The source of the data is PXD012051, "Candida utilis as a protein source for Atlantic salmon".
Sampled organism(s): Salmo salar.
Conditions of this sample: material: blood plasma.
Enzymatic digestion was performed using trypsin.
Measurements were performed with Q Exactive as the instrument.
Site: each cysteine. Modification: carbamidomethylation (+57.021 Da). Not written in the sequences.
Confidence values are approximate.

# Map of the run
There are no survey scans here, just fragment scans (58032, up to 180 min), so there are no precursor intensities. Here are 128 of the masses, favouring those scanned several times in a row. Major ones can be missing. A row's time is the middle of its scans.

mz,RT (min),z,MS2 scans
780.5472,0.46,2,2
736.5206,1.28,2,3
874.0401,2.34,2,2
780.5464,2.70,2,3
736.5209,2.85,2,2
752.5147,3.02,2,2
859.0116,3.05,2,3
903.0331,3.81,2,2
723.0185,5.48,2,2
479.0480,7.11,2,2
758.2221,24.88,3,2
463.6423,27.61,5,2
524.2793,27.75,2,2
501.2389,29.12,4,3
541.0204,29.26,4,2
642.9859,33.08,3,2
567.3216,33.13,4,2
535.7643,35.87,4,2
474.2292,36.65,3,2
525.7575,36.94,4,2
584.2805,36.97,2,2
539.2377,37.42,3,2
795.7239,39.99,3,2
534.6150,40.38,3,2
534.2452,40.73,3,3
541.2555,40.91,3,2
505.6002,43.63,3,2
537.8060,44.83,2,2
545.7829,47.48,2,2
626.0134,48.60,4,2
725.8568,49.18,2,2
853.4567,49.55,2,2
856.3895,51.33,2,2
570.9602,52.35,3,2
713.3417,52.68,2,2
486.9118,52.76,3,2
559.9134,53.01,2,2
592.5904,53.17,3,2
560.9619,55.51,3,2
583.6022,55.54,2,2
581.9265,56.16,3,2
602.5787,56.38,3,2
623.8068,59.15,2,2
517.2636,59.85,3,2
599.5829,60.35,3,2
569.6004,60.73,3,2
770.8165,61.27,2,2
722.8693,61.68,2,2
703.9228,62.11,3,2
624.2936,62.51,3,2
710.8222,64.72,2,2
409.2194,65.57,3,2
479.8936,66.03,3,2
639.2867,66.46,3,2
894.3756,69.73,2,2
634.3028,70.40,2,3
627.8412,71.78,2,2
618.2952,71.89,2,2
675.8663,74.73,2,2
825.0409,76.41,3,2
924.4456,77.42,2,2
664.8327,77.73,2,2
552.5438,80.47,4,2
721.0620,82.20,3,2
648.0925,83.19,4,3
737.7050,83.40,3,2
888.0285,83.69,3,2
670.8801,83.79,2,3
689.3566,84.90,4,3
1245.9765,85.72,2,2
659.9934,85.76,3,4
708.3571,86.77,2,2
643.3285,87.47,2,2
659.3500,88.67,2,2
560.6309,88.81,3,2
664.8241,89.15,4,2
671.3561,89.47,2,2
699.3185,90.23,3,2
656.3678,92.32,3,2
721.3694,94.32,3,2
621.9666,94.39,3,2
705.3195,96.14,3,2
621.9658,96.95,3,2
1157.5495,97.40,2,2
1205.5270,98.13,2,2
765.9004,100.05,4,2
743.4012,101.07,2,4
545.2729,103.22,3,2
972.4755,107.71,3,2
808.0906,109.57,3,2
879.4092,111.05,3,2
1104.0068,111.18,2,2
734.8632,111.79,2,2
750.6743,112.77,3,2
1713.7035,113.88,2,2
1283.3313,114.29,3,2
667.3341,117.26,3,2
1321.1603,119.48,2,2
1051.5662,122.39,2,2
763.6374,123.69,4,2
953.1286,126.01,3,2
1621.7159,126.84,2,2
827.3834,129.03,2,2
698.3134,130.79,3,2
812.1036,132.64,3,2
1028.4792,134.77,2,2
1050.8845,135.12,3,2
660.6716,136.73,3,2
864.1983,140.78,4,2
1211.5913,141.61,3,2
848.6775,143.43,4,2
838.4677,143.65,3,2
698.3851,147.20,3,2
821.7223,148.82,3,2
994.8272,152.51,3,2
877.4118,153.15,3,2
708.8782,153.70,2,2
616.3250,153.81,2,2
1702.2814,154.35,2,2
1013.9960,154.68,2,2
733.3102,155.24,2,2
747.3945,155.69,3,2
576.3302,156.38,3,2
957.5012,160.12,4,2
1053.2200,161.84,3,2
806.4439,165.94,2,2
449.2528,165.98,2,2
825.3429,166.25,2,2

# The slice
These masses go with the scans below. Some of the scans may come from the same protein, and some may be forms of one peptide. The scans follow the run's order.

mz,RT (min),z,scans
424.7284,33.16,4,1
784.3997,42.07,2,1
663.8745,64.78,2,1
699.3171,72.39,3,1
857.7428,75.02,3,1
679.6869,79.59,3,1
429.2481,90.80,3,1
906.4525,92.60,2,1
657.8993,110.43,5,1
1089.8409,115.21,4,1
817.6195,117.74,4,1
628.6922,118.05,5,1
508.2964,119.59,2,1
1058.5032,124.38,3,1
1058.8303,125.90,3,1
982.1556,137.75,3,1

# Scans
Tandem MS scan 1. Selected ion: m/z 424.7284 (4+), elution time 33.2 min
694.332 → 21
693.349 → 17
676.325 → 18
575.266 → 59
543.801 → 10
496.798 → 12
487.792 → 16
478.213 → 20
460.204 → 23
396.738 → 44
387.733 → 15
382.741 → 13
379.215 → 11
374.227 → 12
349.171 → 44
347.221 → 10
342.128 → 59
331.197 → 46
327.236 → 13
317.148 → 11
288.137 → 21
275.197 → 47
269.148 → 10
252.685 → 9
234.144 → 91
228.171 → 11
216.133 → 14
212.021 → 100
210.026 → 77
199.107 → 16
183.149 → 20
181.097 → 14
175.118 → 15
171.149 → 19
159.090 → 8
Likeliest peptide: KVVLGAHSLSEPEDSK (99%)
From: trypsin (LOC101448046, M4V2E4)
Labelled peaks: 234.144 = y2, 575.266 = y5, 342.128 = PED internal, 396.738 = b8 2+, 349.171 = y3, 460.204 = y4-H2O, 288.137 = y5 2+, 478.213 = y4, 676.325 = y13-H2O 2+, 487.792 = b10-H2O 2+, 387.733 = b8-H2O 2+, 216.133 = y2-H2O, 327.236 = b3, 496.798 = b10 2+, 228.171 = b2

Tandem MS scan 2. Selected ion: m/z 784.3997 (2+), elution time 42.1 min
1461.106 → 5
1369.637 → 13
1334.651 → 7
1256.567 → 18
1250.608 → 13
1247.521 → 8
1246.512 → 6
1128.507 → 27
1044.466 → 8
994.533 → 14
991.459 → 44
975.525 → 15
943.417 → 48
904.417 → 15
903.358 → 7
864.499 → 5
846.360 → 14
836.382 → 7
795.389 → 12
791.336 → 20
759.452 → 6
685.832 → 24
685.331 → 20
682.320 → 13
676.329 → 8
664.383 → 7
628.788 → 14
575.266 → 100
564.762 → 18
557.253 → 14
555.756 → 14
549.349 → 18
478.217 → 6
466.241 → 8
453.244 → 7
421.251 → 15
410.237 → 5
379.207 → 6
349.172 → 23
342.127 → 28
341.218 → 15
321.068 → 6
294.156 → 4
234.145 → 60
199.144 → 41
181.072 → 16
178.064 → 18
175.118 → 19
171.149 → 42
Compared with scan 1, the neutral mass is about 128.10 Da lighter. Shared peaks include scan 1's y2, y3, y4 and y5.
Likeliest peptide: VVLGAHSLSEPEDSK (99%)
From: trypsin (LOC101448046, M4V2E4)
Labelled peaks: 575.266 = y5, 234.145 = y2, 991.459 = y9, 171.149 = a2, 199.144 = b2, 342.127 = PED internal, 1128.507 = y10, 685.832 = y13 2+ iso1, 349.172 = y3, 791.336 = y7, 685.331 = y13 2+, 564.762 = y10 2+, 1256.567 = y12, 904.417 = y8, 341.218 = VLGA internal, 975.525 = b10-H2O, 557.253 = y5-H2O, 628.788 = y12 2+, 555.756 = y10-H2O 2+, 1369.637 = y13, 676.329 = y13-H2O 2+, 1334.651 = b13, 664.383 = b7, 478.217 = y4, 379.207 = LGAH internal, 759.452 = b8-H2O, 864.499 = b9

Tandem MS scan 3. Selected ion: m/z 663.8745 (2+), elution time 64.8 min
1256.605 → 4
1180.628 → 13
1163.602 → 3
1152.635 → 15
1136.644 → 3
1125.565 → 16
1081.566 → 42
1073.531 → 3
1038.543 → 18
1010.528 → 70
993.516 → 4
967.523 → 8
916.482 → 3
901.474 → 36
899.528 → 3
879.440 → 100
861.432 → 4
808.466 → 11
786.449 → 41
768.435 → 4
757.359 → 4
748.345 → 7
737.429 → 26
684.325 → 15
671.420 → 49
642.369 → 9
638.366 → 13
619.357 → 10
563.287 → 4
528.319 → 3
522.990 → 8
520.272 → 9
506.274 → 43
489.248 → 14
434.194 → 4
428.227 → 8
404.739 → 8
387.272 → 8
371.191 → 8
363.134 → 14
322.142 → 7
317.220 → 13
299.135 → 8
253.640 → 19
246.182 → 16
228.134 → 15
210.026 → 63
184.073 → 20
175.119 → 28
Likeliest peptide: (+43.01)-LDRPIVASDAVK (60%)
From: trypsin (LOC101448046, M4V2E4), if the peptide is right
Labelled peaks: 1010.528 = b9, 1081.566 = b10, 737.429 = b6, 246.182 = y2, 1152.635 = y11-H2O, 1180.628 = b11, 317.220 = y3, 638.366 = b5, 808.466 = b7, 404.739 = b7 2+, 428.227 = b3, 993.516 = b9-NH3, 899.528 = y9, 1163.602 = b11-NH3, 528.319 = y10 2+

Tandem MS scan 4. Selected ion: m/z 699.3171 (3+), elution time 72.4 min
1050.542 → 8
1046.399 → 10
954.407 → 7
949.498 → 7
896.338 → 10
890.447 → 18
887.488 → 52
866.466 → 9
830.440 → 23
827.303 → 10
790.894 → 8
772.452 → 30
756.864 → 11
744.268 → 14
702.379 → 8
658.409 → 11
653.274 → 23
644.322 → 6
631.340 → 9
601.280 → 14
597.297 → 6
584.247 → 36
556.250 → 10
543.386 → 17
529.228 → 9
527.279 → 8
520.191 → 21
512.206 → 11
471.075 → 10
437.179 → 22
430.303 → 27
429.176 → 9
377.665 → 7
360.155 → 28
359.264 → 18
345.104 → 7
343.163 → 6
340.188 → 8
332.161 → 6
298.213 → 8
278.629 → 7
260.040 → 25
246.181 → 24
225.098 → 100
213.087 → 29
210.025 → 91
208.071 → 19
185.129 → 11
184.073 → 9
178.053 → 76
Likeliest peptide: SHPDFCTSNYDNDIALVK (99%)
From: trypsin (LOC101448046, M4V2E4)
Labelled peaks: 225.098 = b2, 887.488 = y8, 584.247 = b5, 772.452 = y7, 213.087 = PD internal, 360.155 = PDF internal, 430.303 = y4, 246.181 = y2, 437.179 = b4, 359.264 = y3, 543.386 = y5, 744.268 = b6, 658.409 = y6, 185.129 = IA internal, 756.864 = y13 2+, 827.303 = b7-H2O, 1046.399 = b9, 556.250 = a5, 298.213 = IAL internal, 1050.542 = y9, 345.104 = DND internal, 343.163 = NDI internal

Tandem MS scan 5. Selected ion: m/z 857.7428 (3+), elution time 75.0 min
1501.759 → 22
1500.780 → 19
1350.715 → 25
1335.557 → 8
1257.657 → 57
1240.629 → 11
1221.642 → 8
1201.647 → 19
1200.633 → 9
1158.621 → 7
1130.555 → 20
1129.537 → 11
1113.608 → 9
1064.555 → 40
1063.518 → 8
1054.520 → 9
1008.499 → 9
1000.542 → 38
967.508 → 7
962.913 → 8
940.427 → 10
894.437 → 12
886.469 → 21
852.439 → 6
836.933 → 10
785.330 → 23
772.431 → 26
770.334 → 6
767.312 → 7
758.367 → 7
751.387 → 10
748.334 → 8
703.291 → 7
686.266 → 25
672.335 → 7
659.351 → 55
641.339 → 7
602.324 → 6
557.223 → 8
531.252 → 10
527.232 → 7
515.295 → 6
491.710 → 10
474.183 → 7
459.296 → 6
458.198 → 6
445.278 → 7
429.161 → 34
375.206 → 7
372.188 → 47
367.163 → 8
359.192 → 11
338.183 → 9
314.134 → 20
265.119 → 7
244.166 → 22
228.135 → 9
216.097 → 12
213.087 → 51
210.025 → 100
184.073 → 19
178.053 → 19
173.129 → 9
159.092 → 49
Likeliest peptide: PDTDQEVNTAGWGSLNNLGSRPDK (99%)
From: trypsin (LOC101448046, M4V2E4)
Labelled peaks: 1257.657 = y12, 659.351 = y6, 213.087 = b2, 159.092 = W immonium, 372.188 = GSLN internal, 429.161 = b4, 772.431 = y7, 686.266 = b6, 785.330 = b7, 886.469 = y8, 314.134 = b3, 1500.780 = y14, 216.097 = NT internal, 1240.629 = y12-NH3, 1129.537 = y21 2+, 359.192 = y3, 836.933 = y16 2+, 1200.633 = y11, 1113.608 = y10, 228.135 = LN internal, 557.223 = b5, 1063.518 = y20-NH3 2+, 767.312 = b7-H2O, 474.183 = TDQE internal, 641.339 = y6-H2O, 602.324 = y5, 515.295 = y4

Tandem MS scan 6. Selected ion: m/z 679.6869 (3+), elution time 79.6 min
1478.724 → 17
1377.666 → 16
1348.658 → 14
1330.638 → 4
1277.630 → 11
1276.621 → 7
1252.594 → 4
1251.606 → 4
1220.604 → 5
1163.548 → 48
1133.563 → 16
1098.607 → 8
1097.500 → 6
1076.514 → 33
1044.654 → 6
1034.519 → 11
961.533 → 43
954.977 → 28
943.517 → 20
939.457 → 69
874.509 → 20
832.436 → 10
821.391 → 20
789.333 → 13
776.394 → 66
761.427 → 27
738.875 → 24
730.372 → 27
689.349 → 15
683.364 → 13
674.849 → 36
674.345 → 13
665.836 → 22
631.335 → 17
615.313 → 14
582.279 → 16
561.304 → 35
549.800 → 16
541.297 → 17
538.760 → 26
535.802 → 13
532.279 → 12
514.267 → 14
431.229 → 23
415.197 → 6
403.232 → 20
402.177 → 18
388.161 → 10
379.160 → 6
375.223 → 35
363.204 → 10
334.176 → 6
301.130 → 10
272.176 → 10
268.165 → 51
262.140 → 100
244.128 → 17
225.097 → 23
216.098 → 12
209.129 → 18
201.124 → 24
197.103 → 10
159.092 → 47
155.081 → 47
Likeliest peptide: KPGLYTTISHYSQWIDK (99%)
From: trypsin (LOC101448046, M4V2E4)
Labelled peaks: 262.140 = y2, 939.457 = y7, 776.394 = y6, 268.165 = PGL internal, 1163.548 = y9, 155.081 = PG internal, 159.092 = W immonium, 961.533 = b9, 674.849 = b12 2+, 561.304 = y4, 375.223 = y3, 1076.514 = y8, 954.977 = y16 2+, 761.427 = b7, 730.372 = b13-NH3 2+, 538.760 = y8 2+, 201.124 = IS internal, 738.875 = b13 2+, 431.229 = PGLY internal, 225.097 = SH internal, 665.836 = b12-H2O 2+, 943.517 = b9-H2O, 874.509 = b8, 821.391 = y13 2+, 402.177 = SQW internal, 209.129 = b2-NH3, 631.335 = b11 2+, 1478.724 = y12, 244.128 = y2-H2O, 582.279 = y9 2+, 549.800 = b10 2+, 1377.666 = y11, 532.279 = PGLYT internal, 216.098 = SQ internal, 1277.630 = y10 iso1, 388.161 = SHY internal, 197.103 = SH-CO internal, 301.130 = HY internal, 1098.607 = b10, 1276.621 = y10, 379.160 = YSQ internal, 415.197 = WID internal, 334.176 = GLY internal

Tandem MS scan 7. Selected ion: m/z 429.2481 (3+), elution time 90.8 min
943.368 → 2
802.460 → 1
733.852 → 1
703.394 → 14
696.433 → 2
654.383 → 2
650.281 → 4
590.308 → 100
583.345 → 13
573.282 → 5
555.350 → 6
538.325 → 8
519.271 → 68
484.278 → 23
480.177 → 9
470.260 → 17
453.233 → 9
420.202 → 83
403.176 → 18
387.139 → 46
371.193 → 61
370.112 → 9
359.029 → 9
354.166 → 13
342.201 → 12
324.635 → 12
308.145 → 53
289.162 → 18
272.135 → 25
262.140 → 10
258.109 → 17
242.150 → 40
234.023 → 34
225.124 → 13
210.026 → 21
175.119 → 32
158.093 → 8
Likeliest peptide: LQELVIAVMNR (99%)
From: trypsin (LOC101448046, M4V2E4)
Labelled peaks: 590.308 = y5, 420.202 = y3, 519.271 = y4, 371.193 = b3, 242.150 = b2, 175.119 = y1, 272.135 = y2-NH3, 484.278 = b4, 403.176 = y3-NH3, 289.162 = y2, 470.260 = QELV internal, 258.109 = QE internal, 703.394 = y6, 583.345 = b5, 225.124 = b2-NH3, 354.166 = b3-NH3, 342.201 = ELV internal, 158.093 = y1-NH3, 555.350 = a5, 573.282 = y5-NH3, 696.433 = b6, 802.460 = y7

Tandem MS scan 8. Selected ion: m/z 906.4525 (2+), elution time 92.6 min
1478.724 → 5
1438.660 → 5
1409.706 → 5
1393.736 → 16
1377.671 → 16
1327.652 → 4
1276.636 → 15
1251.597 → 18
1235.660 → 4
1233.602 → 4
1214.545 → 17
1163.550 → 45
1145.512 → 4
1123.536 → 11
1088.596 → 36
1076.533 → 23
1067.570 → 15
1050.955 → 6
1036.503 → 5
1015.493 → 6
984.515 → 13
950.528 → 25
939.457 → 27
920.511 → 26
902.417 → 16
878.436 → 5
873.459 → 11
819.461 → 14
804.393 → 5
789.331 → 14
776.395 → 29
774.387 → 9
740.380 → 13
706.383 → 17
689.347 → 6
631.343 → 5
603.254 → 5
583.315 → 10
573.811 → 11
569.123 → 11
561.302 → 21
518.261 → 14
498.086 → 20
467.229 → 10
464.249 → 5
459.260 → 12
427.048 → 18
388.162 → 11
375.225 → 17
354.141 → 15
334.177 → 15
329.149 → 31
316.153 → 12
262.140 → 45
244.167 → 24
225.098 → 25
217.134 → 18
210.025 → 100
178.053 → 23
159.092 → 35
Relative to scan 6, the neutral mass is about 225.15 Da lighter. Shared peaks include scan 6's y4, y6, y7, y8, y9, y10, y11 and y12. Moved by the same mass: scan 6's b10 to 873.459 (b8 here).
Likeliest peptide: GLYTTISHYSQWIDK (99%)
From: trypsin (LOC101448046, M4V2E4)
Labelled peaks: 1163.550 = y9, 262.140 = y2, 159.092 = W immonium, 776.395 = y6, 939.457 = y7, 1076.533 = y8, 561.302 = y4, 1251.597 = b11, 375.225 = y3, 1377.671 = y11, 1276.636 = y10, 334.177 = b3, 518.261 = b5-H2O, 873.459 = b8, 1123.536 = b10, 388.162 = SHY internal, 689.347 = y11 2+, 1478.724 = y12, 1036.503 = b9, 631.343 = b6-H2O, 1233.602 = b11-H2O

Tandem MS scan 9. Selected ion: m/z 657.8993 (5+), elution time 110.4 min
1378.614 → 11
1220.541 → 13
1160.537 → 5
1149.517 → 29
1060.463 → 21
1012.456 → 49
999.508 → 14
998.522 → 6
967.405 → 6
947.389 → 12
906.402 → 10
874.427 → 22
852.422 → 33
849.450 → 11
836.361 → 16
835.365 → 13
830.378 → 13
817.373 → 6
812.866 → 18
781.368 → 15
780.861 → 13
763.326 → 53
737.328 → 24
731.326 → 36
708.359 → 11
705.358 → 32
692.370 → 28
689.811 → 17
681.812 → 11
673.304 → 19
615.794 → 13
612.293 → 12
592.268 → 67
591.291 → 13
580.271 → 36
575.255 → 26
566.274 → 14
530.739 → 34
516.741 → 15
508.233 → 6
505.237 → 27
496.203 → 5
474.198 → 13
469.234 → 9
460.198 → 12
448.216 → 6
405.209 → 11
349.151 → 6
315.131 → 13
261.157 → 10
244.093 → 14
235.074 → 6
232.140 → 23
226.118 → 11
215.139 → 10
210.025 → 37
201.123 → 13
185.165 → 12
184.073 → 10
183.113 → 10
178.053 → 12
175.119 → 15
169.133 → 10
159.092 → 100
Likeliest peptide: MKHECGGFLVADQWVM(+15.99)SAAHCFLSGSEGR picked at isotope +2 (99%)
From: trypsin (LOC101448046, M4V2E4)
Labelled peaks: 159.092 = W immonium, 592.268 = y6, 763.326 = y14 2+, 1012.456 = y9, 731.326 = y14-CH4SO 2+, 580.271 = b10 2+, 530.739 = b9 2+, 852.422 = y8, 705.358 = y7, 1149.517 = y10, 505.237 = y5, 575.255 = y10 2+, 737.328 = b13 2+, 232.140 = y2, 1060.463 = b9, 673.304 = b12 2+, 812.866 = y15 2+, 689.811 = y13 2+, 781.368 = y15-CH4SO 2+ iso1, 175.119 = y1, 244.093 = DQ internal, 780.861 = y15-CH4SO 2+, 1220.541 = y11, 315.131 = ADQ internal, 474.198 = b8 2+, 201.123 = LS internal, 615.794 = b11 2+, 830.378 = b14 2+, 947.389 = b8, 1378.614 = y13, 261.157 = FL internal, 183.113 = LS-H2O internal, 448.216 = y4, 235.074 = M(+15.99)S internal, 508.233 = b4-H2O, 1160.537 = y21-NH3 2+

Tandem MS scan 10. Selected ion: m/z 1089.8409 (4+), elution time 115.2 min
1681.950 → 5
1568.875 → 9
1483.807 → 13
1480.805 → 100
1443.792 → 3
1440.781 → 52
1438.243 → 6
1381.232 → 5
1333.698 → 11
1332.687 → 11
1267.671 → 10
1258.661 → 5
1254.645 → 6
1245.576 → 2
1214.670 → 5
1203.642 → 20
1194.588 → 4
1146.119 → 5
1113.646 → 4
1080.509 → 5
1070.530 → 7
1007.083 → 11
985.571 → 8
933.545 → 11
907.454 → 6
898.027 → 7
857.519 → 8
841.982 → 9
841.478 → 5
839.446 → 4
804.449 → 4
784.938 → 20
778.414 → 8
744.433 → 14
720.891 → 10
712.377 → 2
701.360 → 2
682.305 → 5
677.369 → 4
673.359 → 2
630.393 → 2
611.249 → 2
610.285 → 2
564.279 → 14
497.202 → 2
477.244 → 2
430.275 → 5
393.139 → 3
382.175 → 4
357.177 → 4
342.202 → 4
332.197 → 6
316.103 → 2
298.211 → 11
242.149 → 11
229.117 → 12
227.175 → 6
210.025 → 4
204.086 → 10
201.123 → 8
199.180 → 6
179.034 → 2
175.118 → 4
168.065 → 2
Likeliest peptide: unassigned

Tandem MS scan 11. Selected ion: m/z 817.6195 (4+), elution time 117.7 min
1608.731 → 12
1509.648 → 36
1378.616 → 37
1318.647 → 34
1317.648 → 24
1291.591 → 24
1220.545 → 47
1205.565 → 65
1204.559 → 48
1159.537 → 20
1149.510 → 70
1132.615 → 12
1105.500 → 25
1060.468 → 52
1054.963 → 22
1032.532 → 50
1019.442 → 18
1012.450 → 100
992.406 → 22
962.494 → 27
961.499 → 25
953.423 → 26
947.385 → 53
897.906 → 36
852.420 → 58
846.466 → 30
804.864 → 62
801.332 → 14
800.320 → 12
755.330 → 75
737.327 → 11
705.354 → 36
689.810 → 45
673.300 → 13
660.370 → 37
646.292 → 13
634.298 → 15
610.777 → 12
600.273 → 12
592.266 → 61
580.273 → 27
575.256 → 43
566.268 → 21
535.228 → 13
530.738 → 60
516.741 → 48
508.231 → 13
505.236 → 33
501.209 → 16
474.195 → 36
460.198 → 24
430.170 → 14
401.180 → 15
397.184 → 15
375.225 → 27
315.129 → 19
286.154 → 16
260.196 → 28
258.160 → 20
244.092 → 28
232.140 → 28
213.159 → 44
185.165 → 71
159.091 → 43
Likeliest peptide: MKHECGGFLVADQWVMSAAHCFLSGSEGR (99%)
From: trypsin (LOC101448046, M4V2E4)
Labelled peaks: 1012.450 = y9, 755.330 = y14 2+, 185.165 = LV-CO internal, 1149.510 = y10, 804.864 = y15 2+, 592.266 = y6, 530.738 = b9 2+, 852.420 = y8, 947.385 = b8, 1060.468 = b9, 1220.545 = y11, 689.810 = y13 2+, 213.159 = LV internal, 159.091 = W immonium, 575.256 = y10 2+, 1378.616 = y13, 897.906 = y16 2+, 1509.648 = y14, 705.354 = y7, 474.195 = b8 2+, 505.236 = y5, 232.140 = y2, 244.092 = DQ internal, 580.273 = b10 2+, 953.423 = y17-NH3 2+, 1291.591 = y12, 1054.963 = y19 2+, 1159.537 = b10, 258.160 = WV-CO internal, 315.129 = ADQ internal, 1019.442 = y18 2+, 501.209 = ADQW internal, 286.154 = WV internal, 430.170 = DQW internal, 673.300 = b12 2+, 508.231 = b4-H2O, 646.292 = y12 2+, 1608.731 = y15, 800.320 = b7, 610.777 = y11 2+, 737.327 = b13 2+

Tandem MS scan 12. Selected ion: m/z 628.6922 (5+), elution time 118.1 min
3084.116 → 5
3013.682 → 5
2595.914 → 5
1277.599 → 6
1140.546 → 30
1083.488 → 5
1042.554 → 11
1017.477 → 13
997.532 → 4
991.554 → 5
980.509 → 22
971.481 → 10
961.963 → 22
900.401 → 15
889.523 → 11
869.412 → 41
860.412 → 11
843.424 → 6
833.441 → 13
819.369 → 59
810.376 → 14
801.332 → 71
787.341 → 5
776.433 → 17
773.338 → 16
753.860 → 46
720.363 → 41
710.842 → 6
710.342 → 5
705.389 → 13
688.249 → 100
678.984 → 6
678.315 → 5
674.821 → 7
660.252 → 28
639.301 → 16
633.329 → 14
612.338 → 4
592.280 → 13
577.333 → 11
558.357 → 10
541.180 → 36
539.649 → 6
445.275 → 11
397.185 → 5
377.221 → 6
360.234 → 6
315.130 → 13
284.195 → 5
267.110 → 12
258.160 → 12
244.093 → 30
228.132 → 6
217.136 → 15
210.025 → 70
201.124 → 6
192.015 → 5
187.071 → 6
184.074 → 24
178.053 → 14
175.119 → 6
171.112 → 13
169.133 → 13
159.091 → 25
Likeliest peptide: HECGGFLVADQWVMSAAHCFLSGSEGRK picked at isotope +3 (99%)
From: trypsin (LOC101448046, M4V2E4)
Labelled peaks: 688.249 = b6, 801.332 = b7, 819.369 = y15 2+, 753.860 = y14 2+, 720.363 = y7, 541.180 = b5, 1140.546 = y10, 244.093 = DQ internal, 660.252 = a6, 159.091 = W immonium, 961.963 = y17 2+, 980.509 = y9, 639.301 = y11 2+, 773.338 = a7, 900.401 = b8, 810.376 = y15-H2O 2+, 633.329 = y6, 833.441 = y8, 171.112 = VA internal, 315.130 = ADQ internal, 1017.477 = y18-NH3 2+, 267.110 = b2, 860.412 = y16-NH3 2+, 674.821 = y12 2+, 710.842 = y13 2+ iso1, 187.071 = AD internal, 360.234 = y3, 1277.599 = y11, 201.124 = LS internal, 710.342 = y13 2+, 1083.488 = y19 2+, 284.195 = LVA internal

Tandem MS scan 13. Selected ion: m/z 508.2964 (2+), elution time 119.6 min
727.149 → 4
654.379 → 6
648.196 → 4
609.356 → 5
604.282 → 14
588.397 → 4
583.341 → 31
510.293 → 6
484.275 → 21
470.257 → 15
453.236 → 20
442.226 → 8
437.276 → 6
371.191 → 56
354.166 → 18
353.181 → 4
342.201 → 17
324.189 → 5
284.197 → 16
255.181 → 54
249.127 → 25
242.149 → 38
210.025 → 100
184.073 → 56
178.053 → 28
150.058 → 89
Against scan 7, the neutral mass is about 270.14 Da lighter. Recurring here: that scan's b2, b3, b4 and b5. Moved by the same mass: that scan's y3 to 150.058 (y1 here), y4 to 249.127 (y2 here).
Likeliest peptide: LQELVIAVM (99%)
From: trypsin (LOC101448046, M4V2E4)
Labelled peaks: 150.058 = y1, 371.191 = b3, 242.149 = b2, 583.341 = b5, 249.127 = y2, 484.275 = b4, 354.166 = b3-NH3, 342.201 = ELV internal, 284.197 = VIA internal, 470.257 = QELV internal, 324.189 = ELV-H2O internal, 353.181 = b3-H2O

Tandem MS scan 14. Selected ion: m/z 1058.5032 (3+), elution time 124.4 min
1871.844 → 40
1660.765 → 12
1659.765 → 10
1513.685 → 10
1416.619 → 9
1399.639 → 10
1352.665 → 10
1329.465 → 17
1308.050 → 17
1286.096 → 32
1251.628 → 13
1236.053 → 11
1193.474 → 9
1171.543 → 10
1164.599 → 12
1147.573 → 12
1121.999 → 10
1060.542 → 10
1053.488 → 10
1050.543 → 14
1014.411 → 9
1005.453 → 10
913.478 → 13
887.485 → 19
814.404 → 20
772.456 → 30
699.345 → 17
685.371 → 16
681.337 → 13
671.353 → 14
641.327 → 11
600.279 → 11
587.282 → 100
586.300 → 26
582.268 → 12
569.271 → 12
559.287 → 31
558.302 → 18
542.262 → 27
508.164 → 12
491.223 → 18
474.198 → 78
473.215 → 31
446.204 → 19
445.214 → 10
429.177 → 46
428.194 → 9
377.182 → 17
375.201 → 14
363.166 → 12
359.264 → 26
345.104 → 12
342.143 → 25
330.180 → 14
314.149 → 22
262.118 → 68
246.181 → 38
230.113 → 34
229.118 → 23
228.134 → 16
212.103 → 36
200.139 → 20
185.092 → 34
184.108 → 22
Against scan 4, the neutral mass is about 1077.56 Da heavier. Shared peaks include that scan's y2, y3, y7, y8 and y9.
Likeliest peptide: QTFNIVEVFSHPDFCTSNYDNDIALVK (99%)
From: trypsin (LOC101448046, M4V2E4)
Labelled peaks: 587.282 = b5-NH3, 474.198 = b4-NH3, 262.118 = FN internal, 1871.844 = y16, 246.181 = y2, 212.103 = b2-H2O, 230.113 = b2, 473.215 = b4-H2O, 772.456 = y7, 359.264 = y3, 586.300 = b5-H2O, 229.118 = VE internal, 200.139 = NI-CO internal, 814.404 = b7-H2O, 887.485 = y8, 491.223 = b4, 377.182 = b3, 685.371 = b6-H2O, 228.134 = NI internal, 375.201 = FNI internal, 1050.543 = y9, 913.478 = b8-H2O, 1251.628 = y11, 1147.573 = b10-H2O, 345.104 = DND internal, 508.164 = YDND internal, 1660.765 = y14 iso1, 363.166 = TFN internal, 1236.053 = y21 2+, 1060.542 = b9-H2O, 1121.999 = y19 2+, 1005.453 = b17 2+, 1171.543 = y20 2+, 1352.665 = y12, 1659.765 = y14

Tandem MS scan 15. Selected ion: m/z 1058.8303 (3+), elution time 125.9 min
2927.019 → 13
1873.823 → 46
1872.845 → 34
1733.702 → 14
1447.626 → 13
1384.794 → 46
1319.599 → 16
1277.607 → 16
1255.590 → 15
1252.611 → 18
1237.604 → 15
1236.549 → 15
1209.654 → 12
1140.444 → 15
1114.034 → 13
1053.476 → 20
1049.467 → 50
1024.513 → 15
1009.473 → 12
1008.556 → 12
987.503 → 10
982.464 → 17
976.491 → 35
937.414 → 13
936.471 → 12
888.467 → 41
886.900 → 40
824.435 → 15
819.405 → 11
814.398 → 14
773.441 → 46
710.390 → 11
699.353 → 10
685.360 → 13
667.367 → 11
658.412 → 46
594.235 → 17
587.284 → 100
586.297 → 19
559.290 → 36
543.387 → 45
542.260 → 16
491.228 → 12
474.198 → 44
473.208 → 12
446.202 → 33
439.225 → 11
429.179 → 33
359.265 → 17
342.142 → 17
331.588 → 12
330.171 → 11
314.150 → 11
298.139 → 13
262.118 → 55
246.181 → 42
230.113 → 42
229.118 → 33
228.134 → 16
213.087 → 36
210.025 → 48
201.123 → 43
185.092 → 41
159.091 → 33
Compared with scan 14, this peptide measures about 0.98 Da heavier. Shared peaks include scan 14's b2, b4, y2 and y3. Shifted by that mass, divided by the ion's charge: scan 14's y7 to 773.441, y8 to 888.467, y11 to 1252.611, y16 to 1872.845, y21 2+ to 1236.549.
Likeliest peptide: QTFNIVEVFSHPDFCTSNYDN(+0.98)DIALVK (90%)
From: trypsin (LOC101448046, M4V2E4)
Labelled peaks: 587.284 = b5-NH3, 773.441 = y7, 658.412 = y6, 543.387 = y5, 474.198 = b4-NH3, 246.181 = y2, 230.113 = b2, 888.467 = y8, 213.087 = b2-NH3, 1872.845 = y16, 1053.476 = b18-H2O 2+, 586.297 = b5-H2O, 1252.611 = y11, 982.464 = y25 3+, 359.265 = y3, 1236.549 = y21 2+, 685.360 = b6-H2O, 491.228 = b4

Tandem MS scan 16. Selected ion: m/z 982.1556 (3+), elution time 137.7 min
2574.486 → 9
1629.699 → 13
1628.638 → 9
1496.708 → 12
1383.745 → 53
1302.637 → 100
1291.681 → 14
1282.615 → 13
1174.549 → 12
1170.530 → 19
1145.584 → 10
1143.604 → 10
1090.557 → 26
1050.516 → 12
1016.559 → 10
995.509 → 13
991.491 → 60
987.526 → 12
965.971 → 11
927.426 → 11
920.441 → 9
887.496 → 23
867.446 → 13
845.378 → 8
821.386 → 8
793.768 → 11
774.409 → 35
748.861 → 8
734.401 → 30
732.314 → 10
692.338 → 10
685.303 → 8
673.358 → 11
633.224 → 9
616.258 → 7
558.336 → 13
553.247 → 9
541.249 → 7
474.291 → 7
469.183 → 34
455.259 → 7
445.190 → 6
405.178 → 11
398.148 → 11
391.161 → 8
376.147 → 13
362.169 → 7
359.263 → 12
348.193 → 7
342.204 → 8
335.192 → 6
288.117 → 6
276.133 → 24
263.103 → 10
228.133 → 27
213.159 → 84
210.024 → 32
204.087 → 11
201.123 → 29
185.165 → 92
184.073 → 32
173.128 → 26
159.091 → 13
Likeliest peptide: VLLDFQELFDVEGHPDVPCPYDVLK (90%)
From: Mannan-binding lectin serine protease 2 isoform X1 (masp2, A0A1S3MEE3)
Labelled peaks: 1302.637 = y11, 185.165 = a2, 213.159 = b2, 991.491 = y8, 734.401 = y6, 1090.557 = y9, 376.147 = PYD internal, 1050.516 = y18 2+, 359.263 = y3, 1496.708 = y13, 405.178 = FQE internal, 342.204 = LLD internal, 391.161 = DFQ internal, 748.861 = y13 2+, 362.169 = FDV internal, 474.291 = y4

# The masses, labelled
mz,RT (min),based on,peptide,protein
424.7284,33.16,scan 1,KVVLGAHSLSEPEDSK,trypsin (M4V2E4)
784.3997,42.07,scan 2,VVLGAHSLSEPEDSK,trypsin (M4V2E4)
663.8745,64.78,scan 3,(+43.01)-LDRPIVASDAVK (uncertain),"trypsin (M4V2E4), if the peptide is right"
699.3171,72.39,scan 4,SHPDFCTSNYDNDIALVK,trypsin (M4V2E4)
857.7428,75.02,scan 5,PDTDQEVNTAGWGSLNNLGSRPDK,trypsin (M4V2E4)
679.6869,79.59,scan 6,KPGLYTTISHYSQWIDK,trypsin (M4V2E4)
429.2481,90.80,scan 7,LQELVIAVMNR,trypsin (M4V2E4)
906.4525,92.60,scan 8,GLYTTISHYSQWIDK,trypsin (M4V2E4)
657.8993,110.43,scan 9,MKHECGGFLVADQWVM(+15.99)SAAHCFLSGSEGR picked at isotope +2,trypsin (M4V2E4)
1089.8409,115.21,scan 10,unlabelled,-
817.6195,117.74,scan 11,MKHECGGFLVADQWVMSAAHCFLSGSEGR,trypsin (M4V2E4)
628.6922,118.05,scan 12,HECGGFLVADQWVMSAAHCFLSGSEGRK picked at isotope +3,trypsin (M4V2E4)
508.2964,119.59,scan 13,LQELVIAVM,trypsin (M4V2E4)
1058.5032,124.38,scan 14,QTFNIVEVFSHPDFCTSNYDNDIALVK,trypsin (M4V2E4)
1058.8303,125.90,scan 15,QTFNIVEVFSHPDFCTSNYDN(+0.98)DIALVK,trypsin (M4V2E4)
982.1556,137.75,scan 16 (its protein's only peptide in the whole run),VLLDFQELFDVEGHPDVPCPYDVLK,masp2 (rests on one peptide)

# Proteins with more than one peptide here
- Scans 1, 2, 4, 5, 6, 7, 8, 9, 11, 12, 13, 14 and 15: 11 peptides of trypsin (LOC101448046, M4V2E4). These scans cover residues 12-83, 107-141 and 199-215 of its 219 residues. Scan 3 may belong here too.